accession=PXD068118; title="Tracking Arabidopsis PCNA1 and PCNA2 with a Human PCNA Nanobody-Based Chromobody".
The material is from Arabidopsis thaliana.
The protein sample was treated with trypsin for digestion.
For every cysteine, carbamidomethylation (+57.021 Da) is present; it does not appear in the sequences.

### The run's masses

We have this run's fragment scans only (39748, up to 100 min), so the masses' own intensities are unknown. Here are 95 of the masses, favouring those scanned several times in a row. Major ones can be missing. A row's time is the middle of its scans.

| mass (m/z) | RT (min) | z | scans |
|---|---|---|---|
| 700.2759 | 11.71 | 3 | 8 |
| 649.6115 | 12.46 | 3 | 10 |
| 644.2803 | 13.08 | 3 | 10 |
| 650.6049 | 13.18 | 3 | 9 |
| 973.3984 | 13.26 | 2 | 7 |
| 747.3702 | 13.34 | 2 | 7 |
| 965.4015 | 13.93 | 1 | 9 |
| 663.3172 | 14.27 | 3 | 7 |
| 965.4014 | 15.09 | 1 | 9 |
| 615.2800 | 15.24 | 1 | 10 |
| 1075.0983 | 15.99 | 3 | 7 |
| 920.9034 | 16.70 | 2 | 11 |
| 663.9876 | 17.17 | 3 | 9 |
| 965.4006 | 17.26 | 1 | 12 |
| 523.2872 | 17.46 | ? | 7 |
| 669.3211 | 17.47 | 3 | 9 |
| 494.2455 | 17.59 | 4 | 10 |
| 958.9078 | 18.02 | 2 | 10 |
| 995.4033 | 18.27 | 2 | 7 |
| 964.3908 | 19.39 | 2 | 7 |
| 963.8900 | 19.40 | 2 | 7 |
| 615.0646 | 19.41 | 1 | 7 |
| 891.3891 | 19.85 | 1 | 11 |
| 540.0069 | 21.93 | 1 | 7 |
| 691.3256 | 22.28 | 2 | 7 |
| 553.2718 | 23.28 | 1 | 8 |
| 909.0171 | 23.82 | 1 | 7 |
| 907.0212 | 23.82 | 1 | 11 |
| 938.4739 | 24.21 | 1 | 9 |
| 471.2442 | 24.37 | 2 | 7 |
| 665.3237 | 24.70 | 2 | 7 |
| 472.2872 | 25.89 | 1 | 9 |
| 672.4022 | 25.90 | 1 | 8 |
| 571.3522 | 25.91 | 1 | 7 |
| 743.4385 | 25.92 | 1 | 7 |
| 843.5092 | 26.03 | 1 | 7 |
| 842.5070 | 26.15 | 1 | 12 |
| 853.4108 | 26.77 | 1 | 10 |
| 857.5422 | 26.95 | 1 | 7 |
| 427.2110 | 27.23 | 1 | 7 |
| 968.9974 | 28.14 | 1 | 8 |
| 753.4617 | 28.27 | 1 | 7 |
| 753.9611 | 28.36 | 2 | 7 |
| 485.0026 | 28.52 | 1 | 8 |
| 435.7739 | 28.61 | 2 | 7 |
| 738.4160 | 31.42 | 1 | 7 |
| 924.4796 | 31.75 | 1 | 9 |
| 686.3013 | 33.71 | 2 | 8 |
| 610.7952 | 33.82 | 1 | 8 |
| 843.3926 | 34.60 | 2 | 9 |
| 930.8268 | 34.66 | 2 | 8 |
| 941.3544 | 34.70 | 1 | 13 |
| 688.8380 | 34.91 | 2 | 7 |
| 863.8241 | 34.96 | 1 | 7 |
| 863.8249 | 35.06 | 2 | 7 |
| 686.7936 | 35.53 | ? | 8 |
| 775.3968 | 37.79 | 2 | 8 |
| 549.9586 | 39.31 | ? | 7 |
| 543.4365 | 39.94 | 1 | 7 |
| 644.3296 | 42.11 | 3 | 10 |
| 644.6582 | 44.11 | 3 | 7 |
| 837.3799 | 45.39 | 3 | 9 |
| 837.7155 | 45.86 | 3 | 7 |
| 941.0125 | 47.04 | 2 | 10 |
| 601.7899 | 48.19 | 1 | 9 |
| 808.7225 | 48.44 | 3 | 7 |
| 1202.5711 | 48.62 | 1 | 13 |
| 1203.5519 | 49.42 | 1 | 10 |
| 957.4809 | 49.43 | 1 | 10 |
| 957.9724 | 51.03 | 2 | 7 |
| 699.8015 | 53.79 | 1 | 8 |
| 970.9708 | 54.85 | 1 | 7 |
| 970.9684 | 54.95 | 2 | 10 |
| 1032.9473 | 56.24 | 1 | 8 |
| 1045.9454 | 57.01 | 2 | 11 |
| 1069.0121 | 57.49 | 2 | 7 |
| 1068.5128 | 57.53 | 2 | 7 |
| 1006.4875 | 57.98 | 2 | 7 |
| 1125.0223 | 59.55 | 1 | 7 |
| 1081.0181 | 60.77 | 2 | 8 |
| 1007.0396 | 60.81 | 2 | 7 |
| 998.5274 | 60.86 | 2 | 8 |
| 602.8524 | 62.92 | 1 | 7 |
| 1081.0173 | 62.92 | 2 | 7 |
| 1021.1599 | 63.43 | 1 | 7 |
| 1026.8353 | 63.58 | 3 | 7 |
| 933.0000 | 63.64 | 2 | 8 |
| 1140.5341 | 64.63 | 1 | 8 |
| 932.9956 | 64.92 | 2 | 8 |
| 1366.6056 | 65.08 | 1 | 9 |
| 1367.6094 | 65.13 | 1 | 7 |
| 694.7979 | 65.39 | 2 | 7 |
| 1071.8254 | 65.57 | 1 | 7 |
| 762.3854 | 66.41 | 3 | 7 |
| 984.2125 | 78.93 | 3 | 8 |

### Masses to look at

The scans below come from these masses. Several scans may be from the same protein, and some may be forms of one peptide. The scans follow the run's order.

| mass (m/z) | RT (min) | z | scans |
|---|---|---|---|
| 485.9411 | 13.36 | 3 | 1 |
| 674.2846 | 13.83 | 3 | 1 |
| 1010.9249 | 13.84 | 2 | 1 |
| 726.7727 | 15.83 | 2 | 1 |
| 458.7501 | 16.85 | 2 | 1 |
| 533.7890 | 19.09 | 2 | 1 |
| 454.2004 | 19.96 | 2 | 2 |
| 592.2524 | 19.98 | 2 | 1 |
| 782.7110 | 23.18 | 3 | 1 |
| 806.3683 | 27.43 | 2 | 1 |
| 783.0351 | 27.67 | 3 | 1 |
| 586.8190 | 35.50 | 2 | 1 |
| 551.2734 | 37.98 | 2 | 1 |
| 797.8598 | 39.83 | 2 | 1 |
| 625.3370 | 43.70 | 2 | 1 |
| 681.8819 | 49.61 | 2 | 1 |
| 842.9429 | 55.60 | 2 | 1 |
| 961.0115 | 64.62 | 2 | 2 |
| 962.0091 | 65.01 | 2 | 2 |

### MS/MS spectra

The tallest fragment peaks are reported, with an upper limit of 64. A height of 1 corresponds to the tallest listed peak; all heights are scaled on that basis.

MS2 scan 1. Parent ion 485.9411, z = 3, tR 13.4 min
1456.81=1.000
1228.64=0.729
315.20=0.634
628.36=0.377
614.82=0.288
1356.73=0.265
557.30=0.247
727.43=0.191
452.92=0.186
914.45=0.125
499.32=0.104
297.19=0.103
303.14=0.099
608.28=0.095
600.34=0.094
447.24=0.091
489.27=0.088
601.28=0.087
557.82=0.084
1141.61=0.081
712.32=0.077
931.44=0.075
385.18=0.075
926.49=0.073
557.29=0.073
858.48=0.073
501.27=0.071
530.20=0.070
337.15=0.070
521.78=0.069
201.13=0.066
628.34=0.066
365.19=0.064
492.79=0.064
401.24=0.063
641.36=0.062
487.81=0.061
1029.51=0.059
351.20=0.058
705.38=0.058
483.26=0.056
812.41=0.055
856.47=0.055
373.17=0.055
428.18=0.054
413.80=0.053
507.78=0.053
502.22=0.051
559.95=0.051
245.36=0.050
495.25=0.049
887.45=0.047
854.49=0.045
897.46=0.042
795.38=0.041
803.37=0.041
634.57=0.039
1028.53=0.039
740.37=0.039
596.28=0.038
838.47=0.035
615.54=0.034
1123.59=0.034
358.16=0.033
Peak identities: 201.13: y2-17; 297.19: y3-18; 315.20: y3; 358.16: internal EVE; 365.19: b6^2; 373.17: internal KDE; 452.92: y12^3; 492.79: y9^2; 499.32: y5; 502.22: internal DEKE; 557.30: y10^2; 600.34: b5; 614.82: y11^2; 628.36: y6; 727.43: y7; 838.47: y8-18; 856.47: y8; 1028.53: b9; 1123.59: b10-18; 1141.61: b10; 1228.64: y11; 1356.73: y12
Best hit: VKDEKEVEAIPAK (99%)

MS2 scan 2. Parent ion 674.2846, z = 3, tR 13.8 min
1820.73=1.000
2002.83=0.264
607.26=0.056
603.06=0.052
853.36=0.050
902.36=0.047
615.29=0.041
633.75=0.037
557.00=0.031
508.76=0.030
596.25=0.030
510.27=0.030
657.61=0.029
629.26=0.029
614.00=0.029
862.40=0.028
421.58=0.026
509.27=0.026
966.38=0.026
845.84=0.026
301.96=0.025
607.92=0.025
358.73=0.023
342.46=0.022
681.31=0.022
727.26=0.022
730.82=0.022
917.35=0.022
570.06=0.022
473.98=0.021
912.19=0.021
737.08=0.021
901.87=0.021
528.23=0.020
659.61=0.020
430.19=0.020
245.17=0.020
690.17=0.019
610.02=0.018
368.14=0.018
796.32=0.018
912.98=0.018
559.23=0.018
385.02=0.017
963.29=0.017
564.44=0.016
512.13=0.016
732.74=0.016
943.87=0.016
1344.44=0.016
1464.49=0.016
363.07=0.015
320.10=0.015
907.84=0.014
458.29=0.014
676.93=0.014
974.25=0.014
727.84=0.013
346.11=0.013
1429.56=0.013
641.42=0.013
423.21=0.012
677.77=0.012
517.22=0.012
Peak identities: 430.19: b4; 458.29: y4; 508.76: y9^2; 615.29: y11-17^2; 681.31: y12^2; 796.32: y14^2; 853.36: y15^2; 901.87: y16-18^2; 902.36: y16-17^2; 1820.73: y16
Best hit: TVDNDDDDDGEDKETPLK (90%)

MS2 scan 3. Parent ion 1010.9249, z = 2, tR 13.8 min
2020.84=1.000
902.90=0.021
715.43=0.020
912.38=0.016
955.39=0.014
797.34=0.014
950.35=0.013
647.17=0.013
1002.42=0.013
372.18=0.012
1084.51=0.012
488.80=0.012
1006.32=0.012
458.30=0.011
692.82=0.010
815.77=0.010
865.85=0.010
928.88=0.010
Peak identities: 458.30: y4; 715.43: y6; 928.88: b17-18^2; 1002.42: prec-17^2; 2020.84: prec
Best hit: TVDNDDDDDGEDKETPLK (60%)

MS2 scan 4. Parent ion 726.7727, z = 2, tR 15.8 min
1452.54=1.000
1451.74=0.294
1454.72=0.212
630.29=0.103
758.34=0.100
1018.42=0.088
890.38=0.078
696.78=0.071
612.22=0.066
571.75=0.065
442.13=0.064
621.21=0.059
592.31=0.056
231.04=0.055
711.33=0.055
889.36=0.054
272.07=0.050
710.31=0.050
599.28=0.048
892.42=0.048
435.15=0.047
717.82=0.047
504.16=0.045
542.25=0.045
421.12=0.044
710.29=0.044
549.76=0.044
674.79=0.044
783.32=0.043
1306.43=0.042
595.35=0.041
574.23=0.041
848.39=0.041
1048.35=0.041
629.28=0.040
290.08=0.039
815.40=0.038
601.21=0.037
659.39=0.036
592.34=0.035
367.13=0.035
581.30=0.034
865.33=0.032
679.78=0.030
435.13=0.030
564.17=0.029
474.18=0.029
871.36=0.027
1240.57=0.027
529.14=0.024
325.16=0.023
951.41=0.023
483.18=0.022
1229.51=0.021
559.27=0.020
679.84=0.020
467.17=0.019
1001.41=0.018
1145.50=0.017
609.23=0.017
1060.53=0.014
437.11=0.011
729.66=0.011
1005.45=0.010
Peak identities: 435.13: b3; 542.25: y4; 564.17: b4; 629.28: y5; 758.34: y6; 871.36: y7-18; 889.36: y7; 1001.41: y8-17; 1018.42: y8; 1048.35: b8; 1306.43: b10; 1452.54: prec
Best hit: (-17.03)-QYCEMESHEEK (90%)

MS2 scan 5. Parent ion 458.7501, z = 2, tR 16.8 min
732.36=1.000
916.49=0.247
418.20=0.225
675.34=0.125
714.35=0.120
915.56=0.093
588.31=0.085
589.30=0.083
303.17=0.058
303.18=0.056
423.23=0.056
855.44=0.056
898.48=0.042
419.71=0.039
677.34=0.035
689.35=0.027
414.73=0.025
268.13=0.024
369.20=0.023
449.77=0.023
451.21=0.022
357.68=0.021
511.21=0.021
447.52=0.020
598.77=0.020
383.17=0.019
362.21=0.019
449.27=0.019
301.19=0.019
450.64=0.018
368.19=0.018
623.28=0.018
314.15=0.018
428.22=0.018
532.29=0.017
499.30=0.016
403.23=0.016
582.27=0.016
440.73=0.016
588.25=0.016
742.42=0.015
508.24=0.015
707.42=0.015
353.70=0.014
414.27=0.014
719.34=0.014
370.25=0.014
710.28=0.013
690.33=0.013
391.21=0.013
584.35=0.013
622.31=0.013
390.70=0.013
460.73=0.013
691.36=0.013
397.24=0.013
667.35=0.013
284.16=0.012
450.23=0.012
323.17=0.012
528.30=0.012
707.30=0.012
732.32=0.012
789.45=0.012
Peak identities: 303.17: y3; 357.68: y8-18^2; 368.19: b5-18; 418.20: y4; 423.23: y9^2; 450.23: prec-17^2; 499.30: b6; 588.31: y6; 667.35: b8-18; 675.34: y7; 714.35: y8-18; 732.36: y8; 916.49: prec
Best hit: ALGSGLN(+0.98)AGR (99%)

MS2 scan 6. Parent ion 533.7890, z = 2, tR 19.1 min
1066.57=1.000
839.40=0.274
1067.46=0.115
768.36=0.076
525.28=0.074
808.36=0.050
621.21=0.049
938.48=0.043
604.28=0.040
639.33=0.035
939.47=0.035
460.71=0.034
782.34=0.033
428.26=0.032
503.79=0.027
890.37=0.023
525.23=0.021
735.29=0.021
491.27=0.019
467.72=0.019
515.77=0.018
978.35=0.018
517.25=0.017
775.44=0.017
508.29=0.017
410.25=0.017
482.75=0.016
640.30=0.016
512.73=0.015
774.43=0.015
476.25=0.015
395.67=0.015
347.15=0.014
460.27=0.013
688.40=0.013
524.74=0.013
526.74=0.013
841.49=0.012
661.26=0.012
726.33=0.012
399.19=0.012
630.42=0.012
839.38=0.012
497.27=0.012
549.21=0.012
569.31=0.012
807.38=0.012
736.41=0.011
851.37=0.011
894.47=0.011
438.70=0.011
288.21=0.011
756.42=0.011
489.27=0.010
Peak identities: 288.21: y2; 410.25: b4-18; 428.26: b4; 491.27: y4-17; 508.29: y4; 525.28: prec-17^2; 639.33: y5; 768.36: y6; 839.40: y7; 938.48: y8; 1066.57: prec
Best hit: KVAEMGYIR (99%)

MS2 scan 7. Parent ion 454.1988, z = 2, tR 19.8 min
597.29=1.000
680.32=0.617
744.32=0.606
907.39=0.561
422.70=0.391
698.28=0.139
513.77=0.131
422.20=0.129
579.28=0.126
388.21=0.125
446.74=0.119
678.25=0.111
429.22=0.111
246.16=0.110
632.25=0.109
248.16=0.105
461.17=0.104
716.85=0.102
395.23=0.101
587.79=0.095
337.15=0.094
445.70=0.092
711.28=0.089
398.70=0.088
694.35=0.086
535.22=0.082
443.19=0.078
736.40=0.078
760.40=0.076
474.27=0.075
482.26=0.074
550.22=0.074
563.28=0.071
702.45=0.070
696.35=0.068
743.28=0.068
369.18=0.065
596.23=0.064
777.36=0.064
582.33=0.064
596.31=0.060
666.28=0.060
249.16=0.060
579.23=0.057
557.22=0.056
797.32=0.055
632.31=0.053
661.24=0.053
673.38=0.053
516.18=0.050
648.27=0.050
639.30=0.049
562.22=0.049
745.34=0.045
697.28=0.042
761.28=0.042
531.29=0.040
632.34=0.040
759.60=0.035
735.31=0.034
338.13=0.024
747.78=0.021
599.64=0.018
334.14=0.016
Peak identities: 248.16: y2; 395.23: y3; 482.26: y4; 579.28: y5-18; 597.29: y5; 680.32: y6-64; 743.28: b6-18; 744.32: y6; 761.28: b6; 907.39: prec
Best hit: YM(+15.99)N(+0.98)SFTK (99%)

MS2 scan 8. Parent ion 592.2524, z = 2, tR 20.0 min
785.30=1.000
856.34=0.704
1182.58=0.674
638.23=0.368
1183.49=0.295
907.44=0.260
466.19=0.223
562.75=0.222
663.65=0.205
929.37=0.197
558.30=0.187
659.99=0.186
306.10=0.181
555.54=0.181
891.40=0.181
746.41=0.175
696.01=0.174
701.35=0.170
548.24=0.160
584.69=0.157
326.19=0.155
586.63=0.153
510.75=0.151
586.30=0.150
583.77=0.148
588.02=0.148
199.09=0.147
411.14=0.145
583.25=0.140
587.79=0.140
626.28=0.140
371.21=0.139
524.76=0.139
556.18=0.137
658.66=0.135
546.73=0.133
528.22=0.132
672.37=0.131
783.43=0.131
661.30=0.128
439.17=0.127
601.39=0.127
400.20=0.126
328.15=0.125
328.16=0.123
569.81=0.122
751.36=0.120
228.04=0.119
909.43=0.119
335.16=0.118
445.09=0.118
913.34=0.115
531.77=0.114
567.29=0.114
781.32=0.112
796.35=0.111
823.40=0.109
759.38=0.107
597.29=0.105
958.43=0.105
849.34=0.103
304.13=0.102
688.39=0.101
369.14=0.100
Peak identities: 328.16: b4; 466.19: y3; 528.22: y9^2; 583.25: prec-18^2; 638.23: y5; 785.30: y6; 849.34: b9; 856.34: y7; 1183.49: prec
Best hit: AGQAAFGN(+0.98)MCR (98%)

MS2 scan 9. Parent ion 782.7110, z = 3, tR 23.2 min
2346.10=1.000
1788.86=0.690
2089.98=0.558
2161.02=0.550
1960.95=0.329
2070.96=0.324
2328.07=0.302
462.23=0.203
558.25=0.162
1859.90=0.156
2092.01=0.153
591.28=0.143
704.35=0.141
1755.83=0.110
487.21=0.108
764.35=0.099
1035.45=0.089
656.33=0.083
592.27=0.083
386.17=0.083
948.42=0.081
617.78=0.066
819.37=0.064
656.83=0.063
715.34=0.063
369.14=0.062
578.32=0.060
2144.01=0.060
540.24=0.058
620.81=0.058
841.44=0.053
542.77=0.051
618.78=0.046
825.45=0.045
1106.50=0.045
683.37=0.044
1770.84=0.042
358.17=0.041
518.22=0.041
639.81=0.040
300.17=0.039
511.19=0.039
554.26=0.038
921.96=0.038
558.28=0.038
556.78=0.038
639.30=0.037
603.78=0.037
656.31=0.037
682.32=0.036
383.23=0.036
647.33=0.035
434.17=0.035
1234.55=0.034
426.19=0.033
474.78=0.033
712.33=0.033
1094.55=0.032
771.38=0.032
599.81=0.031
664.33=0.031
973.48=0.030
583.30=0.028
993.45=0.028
Peak identities: 358.17: a4; 369.14: b4-17; 383.23: internal TAPI; 386.17: b4; 462.23: y4; 487.21: b5; 518.22: y9^2; 540.24: b6-18; 556.78: b11^2; 558.25: b6; 591.28: y5; 617.78: y11^2; 620.81: b12^2; 647.33: b13-18^2; 656.33: b13^2; 683.37: internal PIKSEQ; 704.35: y6; 764.35: b15^2; 819.37: y7; 948.42: y8; 993.45: b19^2; 1035.45: y9; 1094.55: b11-18; 1106.50: y10; 1234.55: y11; 1755.83: b17; 1770.84: y16-18; 1788.86: y16; 1859.90: y17; 1960.95: y18; 2089.98: y19; 2144.01: y20-17; 2161.02: y20; 2346.10: prec
Best hit: NAAETAPIKSEQASEDLETADR (99%)

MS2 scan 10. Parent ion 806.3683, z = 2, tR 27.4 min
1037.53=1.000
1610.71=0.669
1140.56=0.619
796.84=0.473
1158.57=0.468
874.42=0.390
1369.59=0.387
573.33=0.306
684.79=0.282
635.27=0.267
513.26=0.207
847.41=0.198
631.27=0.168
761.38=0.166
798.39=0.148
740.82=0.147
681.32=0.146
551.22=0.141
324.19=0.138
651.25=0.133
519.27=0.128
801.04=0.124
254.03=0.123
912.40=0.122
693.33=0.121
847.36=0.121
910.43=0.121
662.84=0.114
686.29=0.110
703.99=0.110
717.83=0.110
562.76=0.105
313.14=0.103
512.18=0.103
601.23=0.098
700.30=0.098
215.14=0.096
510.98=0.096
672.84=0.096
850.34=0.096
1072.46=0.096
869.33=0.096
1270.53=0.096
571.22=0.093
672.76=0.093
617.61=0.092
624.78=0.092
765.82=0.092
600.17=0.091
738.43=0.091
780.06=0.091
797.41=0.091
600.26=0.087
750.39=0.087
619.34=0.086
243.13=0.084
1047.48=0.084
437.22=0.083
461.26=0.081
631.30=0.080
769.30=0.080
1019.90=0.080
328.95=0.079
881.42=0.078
Peak identities: no ion series assigned
Best hit: no reliable match

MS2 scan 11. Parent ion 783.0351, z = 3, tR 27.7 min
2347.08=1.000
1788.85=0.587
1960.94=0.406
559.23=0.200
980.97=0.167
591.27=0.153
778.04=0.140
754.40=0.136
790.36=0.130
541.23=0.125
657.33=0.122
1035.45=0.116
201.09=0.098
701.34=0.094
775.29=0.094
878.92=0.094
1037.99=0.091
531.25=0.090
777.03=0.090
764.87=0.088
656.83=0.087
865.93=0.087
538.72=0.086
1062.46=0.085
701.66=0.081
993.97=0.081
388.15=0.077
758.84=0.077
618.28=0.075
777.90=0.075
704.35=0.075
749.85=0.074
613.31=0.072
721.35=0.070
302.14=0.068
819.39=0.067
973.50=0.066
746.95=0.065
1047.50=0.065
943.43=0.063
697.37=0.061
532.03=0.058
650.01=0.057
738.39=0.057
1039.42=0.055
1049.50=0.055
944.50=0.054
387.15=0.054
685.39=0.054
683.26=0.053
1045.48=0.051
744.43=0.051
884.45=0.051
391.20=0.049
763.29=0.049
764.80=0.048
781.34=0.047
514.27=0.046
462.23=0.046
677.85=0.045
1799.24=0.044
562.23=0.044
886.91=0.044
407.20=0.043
Relative to scan 9, this peptide measures about 0.97 Da heavier. Shared peaks include scan 9's y4, y5, y6, y7, y9, y16 and y18. Shifted by that mass, divided by the ion's charge: scan 9's b6 to 559.23, b13^2 to 656.83.
Peak identities: 387.15: b4; 462.23: y4; 541.23: b6-18; 559.23: b6; 591.27: y5; 656.83: b13^2; 657.33: b13^2+i; 704.35: y6; 764.87: b15^2; 777.03: prec-18^3; 781.34: y14-17^2; 819.39: y7; 878.92: b17^2; 943.43: b18^2; 980.97: y18^2; 993.97: b19^2; 1035.45: y9; 1045.48: y19^2; 1788.85: y16; 1960.94: y18; 2347.08: prec
Best hit: N(+0.98)AAETAPIKSEQASEDLETADR (85%)

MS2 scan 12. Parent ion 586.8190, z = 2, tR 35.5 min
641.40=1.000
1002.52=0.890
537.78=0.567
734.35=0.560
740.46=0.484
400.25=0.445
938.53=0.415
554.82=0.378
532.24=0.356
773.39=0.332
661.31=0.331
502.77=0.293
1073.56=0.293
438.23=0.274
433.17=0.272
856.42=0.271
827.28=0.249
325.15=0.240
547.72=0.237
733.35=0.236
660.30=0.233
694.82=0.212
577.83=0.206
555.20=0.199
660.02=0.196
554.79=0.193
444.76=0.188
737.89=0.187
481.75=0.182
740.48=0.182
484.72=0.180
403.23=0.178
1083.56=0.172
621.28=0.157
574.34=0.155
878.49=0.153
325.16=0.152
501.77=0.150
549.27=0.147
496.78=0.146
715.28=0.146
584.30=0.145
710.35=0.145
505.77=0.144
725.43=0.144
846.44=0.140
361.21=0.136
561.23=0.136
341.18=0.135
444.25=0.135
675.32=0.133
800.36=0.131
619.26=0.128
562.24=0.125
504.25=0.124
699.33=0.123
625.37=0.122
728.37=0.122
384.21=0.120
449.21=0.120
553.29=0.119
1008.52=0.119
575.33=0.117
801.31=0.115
Peak identities: 400.25: y4; 433.17: b4; 444.25: y8^2; 501.77: y9^2; 504.25: a5; 532.24: b5; 577.83: prec-18^2; 641.40: y6; 660.30: b6; 740.46: y7; 773.39: b7; 1002.52: y9; 1008.52: b10-18; 1073.56: y10
Best hit: VADM(+15.99)VQLPGVK (99%)

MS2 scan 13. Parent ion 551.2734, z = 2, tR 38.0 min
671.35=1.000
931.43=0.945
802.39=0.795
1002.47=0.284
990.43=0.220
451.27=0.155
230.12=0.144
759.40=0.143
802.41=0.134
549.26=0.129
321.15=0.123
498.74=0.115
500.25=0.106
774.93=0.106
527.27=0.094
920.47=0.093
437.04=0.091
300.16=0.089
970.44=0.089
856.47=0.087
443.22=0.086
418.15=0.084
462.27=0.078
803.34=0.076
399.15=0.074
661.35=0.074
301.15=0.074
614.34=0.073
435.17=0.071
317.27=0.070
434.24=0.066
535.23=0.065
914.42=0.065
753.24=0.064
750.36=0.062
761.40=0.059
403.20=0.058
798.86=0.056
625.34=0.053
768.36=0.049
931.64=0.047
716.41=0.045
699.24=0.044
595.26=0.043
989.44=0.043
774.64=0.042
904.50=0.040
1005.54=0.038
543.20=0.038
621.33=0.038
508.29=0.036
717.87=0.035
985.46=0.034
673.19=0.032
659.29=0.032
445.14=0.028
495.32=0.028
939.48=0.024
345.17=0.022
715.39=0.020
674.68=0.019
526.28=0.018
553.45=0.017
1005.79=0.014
Peak identities: 300.16: b3; 321.15: y2-17; 434.24: y3-17; 451.27: y3; 614.34: y4; 671.35: y5; 802.39: y6; 914.42: y7-17; 920.47: b8; 931.43: y7; 985.46: y8-17; 1002.47: y8
Best hit: VAEMGYIRY (99%)

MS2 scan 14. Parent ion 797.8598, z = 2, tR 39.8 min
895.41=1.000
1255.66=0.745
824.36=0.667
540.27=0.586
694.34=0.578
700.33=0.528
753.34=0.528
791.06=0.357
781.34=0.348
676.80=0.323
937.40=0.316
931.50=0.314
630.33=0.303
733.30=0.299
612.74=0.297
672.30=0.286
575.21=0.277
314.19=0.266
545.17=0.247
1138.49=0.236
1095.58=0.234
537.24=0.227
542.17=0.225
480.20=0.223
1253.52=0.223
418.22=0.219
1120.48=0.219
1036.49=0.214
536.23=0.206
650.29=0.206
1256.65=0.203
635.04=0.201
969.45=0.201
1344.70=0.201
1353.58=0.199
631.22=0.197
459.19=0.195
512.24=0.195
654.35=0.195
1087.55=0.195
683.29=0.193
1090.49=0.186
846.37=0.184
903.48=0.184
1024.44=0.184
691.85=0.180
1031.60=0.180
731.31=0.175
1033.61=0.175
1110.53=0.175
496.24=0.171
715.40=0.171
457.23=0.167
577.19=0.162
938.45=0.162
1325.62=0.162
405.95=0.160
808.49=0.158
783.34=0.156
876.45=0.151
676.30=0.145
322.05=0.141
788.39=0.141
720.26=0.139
Peak identities: 457.23: b4; 676.30: y6-17; 676.80: y12^2; 683.29: b6-17; 700.33: b6; 753.34: b7-18; 824.36: y7; 895.41: y8; 1024.44: y9; 1120.48: y10-18; 1138.49: y10; 1253.52: y11
Best hit: ELVN(+0.98)NEAMAANFDR (75%)

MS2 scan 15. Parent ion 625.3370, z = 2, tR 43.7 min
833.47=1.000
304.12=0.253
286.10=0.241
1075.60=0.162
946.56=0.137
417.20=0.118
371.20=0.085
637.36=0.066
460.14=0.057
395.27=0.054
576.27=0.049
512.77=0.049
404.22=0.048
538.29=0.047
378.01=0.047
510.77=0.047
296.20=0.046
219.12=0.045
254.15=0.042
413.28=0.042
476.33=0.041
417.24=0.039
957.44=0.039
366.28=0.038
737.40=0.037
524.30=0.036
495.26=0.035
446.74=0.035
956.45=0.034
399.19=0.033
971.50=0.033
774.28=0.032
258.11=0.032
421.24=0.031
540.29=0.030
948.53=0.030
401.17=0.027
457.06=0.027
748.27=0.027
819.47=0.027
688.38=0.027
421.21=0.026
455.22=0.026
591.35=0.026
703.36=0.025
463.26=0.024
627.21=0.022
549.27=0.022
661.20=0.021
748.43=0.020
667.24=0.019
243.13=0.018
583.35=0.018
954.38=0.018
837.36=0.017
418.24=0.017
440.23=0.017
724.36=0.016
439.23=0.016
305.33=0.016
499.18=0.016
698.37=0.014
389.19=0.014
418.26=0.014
Peak identities: 243.13: internal EL; 286.10: b3-18; 296.20: internal PVV; 304.12: b3; 399.19: b4-18; 417.20: b4; 417.24: y7^2; 421.21: y3-18; 439.23: y3; 538.29: y4; 637.36: y5; 833.47: y7; 946.56: y8; 1075.60: y9
Best hit: SSELPVVVEYK (99%)

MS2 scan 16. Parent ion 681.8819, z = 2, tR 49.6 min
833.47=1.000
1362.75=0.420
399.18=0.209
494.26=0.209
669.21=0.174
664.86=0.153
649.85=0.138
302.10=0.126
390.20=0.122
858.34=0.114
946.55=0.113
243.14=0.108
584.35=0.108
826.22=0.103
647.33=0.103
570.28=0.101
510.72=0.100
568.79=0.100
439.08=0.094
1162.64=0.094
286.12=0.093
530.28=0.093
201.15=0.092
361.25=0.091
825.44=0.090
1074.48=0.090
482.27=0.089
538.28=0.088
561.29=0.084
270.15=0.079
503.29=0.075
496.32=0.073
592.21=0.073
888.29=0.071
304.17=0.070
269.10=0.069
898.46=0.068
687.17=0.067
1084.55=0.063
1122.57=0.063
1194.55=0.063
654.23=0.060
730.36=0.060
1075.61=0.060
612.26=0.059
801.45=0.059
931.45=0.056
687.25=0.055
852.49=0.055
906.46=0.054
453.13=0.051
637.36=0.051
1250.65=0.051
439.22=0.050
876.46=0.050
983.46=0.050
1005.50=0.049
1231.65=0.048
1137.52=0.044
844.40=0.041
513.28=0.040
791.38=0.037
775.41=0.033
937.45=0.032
Against scan 15, the neutral mass is about 113.09 Da heavier. The peaks in common include scan 15's y3, y4, y5, y7, y8 and y9. Moved by the same mass: scan 15's b4 to 530.28 (b5 here).
Peak identities: 270.15: b3-18; 399.18: b4-18; 439.22: y3; 530.28: b5; 538.28: y4; 637.36: y5; 833.47: y7; 946.55: y8; 1075.61: y9; 1162.64: y10; 1231.65: y11-18; 1362.75: prec
Best hit: LSSELPVVVEYK (99%)

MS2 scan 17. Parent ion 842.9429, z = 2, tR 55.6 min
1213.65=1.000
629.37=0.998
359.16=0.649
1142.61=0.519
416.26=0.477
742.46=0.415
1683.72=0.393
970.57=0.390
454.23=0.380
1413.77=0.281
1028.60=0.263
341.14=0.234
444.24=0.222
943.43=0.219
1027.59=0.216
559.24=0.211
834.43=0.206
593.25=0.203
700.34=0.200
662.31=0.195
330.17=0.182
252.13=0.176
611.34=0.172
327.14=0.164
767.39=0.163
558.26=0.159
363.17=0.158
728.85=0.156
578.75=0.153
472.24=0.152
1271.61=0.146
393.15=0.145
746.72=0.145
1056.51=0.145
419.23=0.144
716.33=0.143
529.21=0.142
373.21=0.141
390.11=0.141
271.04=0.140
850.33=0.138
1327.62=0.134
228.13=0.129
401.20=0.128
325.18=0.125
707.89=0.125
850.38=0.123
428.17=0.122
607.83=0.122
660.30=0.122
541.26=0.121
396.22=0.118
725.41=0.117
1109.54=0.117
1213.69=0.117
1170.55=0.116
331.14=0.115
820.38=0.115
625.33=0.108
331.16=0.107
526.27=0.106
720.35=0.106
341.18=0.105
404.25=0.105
Peak identities: 228.13: internal IN; 341.14: b4-18; 359.16: b4; 416.26: y3; 444.24: a5; 454.23: b5-18; 472.24: b5; 629.37: y5; 742.46: y6; 834.43: prec-17^2; 943.43: b10; 970.57: y8; 1027.59: y9; 1028.60: y9+i; 1056.51: b11; 1142.61: y10; 1170.55: b12; 1213.65: y11; 1413.77: y13
Best hit: AAESIADGDIINVQIR (99%)

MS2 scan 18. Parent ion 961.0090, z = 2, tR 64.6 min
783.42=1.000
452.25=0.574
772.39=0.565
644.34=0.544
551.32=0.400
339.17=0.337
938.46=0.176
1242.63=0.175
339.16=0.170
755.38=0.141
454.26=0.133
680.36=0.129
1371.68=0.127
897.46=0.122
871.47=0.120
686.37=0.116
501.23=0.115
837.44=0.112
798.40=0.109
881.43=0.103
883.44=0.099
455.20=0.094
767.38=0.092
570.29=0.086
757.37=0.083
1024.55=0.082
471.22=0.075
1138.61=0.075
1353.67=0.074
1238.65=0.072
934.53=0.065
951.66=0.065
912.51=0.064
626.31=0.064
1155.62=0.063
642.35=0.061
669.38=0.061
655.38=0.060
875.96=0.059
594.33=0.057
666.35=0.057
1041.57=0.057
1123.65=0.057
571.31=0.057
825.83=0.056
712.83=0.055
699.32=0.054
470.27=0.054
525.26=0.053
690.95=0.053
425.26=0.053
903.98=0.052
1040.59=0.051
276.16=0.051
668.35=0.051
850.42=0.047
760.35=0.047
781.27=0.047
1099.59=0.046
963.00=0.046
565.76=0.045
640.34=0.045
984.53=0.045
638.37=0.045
Peak identities: 276.16: y2; 471.22: internal LQND; 570.29: b5; 571.31: y5-18; 666.35: b6-17; 668.35: y6-18; 686.37: y6; 783.42: y7; 798.40: b7; 897.46: y8; 1024.55: b9; 1123.65: y10; 1138.61: b10; 1238.65: y11
Best hit: VLQNDIDLLNPPAELEK (90%)

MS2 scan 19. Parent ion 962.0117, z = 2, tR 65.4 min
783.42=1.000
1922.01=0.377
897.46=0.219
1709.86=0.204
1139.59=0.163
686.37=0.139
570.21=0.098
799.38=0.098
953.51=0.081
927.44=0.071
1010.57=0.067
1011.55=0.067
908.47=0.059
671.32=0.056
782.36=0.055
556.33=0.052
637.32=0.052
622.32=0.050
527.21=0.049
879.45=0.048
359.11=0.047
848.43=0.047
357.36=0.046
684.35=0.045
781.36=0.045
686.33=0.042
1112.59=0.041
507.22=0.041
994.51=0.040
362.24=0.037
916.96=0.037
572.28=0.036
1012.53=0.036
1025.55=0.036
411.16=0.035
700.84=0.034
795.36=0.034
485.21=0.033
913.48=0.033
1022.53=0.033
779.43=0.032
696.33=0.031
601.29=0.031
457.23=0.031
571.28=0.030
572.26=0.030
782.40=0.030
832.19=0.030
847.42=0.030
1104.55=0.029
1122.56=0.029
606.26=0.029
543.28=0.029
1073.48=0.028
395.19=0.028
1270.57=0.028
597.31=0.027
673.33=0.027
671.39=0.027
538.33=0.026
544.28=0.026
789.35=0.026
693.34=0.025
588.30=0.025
Peak identities: 571.28: b5; 637.32: internal PPAELE; 684.35: b6; 686.37: y6; 781.36: b7-18; 782.36: b7-17; 782.40: y14-18^2; 783.42: y7; 799.38: b7; 879.45: y8-18; 897.46: y8; 1010.57: y9; 1025.55: b9; 1122.56: b10-17; 1139.59: b10; 1709.86: y15; 1922.01: prec
Best hit: VLQN(+0.98)DIDLLNPPAELEK selected as M+1 (70%)

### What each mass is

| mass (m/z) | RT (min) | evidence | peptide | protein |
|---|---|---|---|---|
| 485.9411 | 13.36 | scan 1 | VKDEKEVEAIPAK | RFC1 |
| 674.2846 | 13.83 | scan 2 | TVDNDDDDDGEDKETPLK | RFC1 |
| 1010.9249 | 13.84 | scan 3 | TVDNDDDDDGEDKETPLK (uncertain) | RFC1, if the peptide is right |
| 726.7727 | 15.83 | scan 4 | (-17.03)-QYCEMESHEEK | At5g05010 |
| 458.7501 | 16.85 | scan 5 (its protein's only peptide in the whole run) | ALGSGLN(+0.98)AGR | LTP1 (rests on one peptide) |
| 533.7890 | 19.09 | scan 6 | KVAEMGYIR | PCNA (or a close relative) |
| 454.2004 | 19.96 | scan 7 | YM(+15.99)N(+0.98)SFTK | PCNA (or a close relative) |
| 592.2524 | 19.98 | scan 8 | AGQAAFGN(+0.98)MCR | RPL4D (or a close relative) |
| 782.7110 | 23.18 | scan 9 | NAAETAPIKSEQASEDLETADR | RFC1 |
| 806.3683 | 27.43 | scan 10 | not assigned | - |
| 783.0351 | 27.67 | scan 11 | N(+0.98)AAETAPIKSEQASEDLETADR | RFC1 |
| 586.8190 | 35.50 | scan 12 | VADM(+15.99)VQLPGVK | RFC1 |
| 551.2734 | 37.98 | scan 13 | VAEMGYIRY | PCNA (or a close relative) |
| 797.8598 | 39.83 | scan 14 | ELVN(+0.98)NEAMAANFDR (uncertain) | RFC1, if the peptide is right |
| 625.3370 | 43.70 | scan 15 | SSELPVVVEYK | PCNA (or a close relative) |
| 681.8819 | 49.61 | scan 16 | LSSELPVVVEYK | PCNA (or a close relative) |
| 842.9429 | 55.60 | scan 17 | AAESIADGDIINVQIR | RFC1 |
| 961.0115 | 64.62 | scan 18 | VLQNDIDLLNPPAELEK | RPS27A (or a close relative) |
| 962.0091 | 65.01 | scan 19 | VLQN(+0.98)DIDLLNPPAELEK selected as M+1 (uncertain) | RPS27A (or a close relative), if the peptide is right |

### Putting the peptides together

- Scans 1, 2, 9, 11, 12 and 17: 5 peptides of Replication factor C subunit 1 (RFC1, Q9C587). These scans cover residues 32-53, 67-79, 137-154, 661-676 and 837-847 of its 956 residues. Scans 3 and 14 may belong here too.
- Scans 6, 7, 13, 15 and 16: 5 peptides of Proliferating cellular nuclear antigen 1 (PCNA, Q9M7Q7). These scans cover residues 211-217 and 229-249 of its 263 residues. Each could also come from a close relative.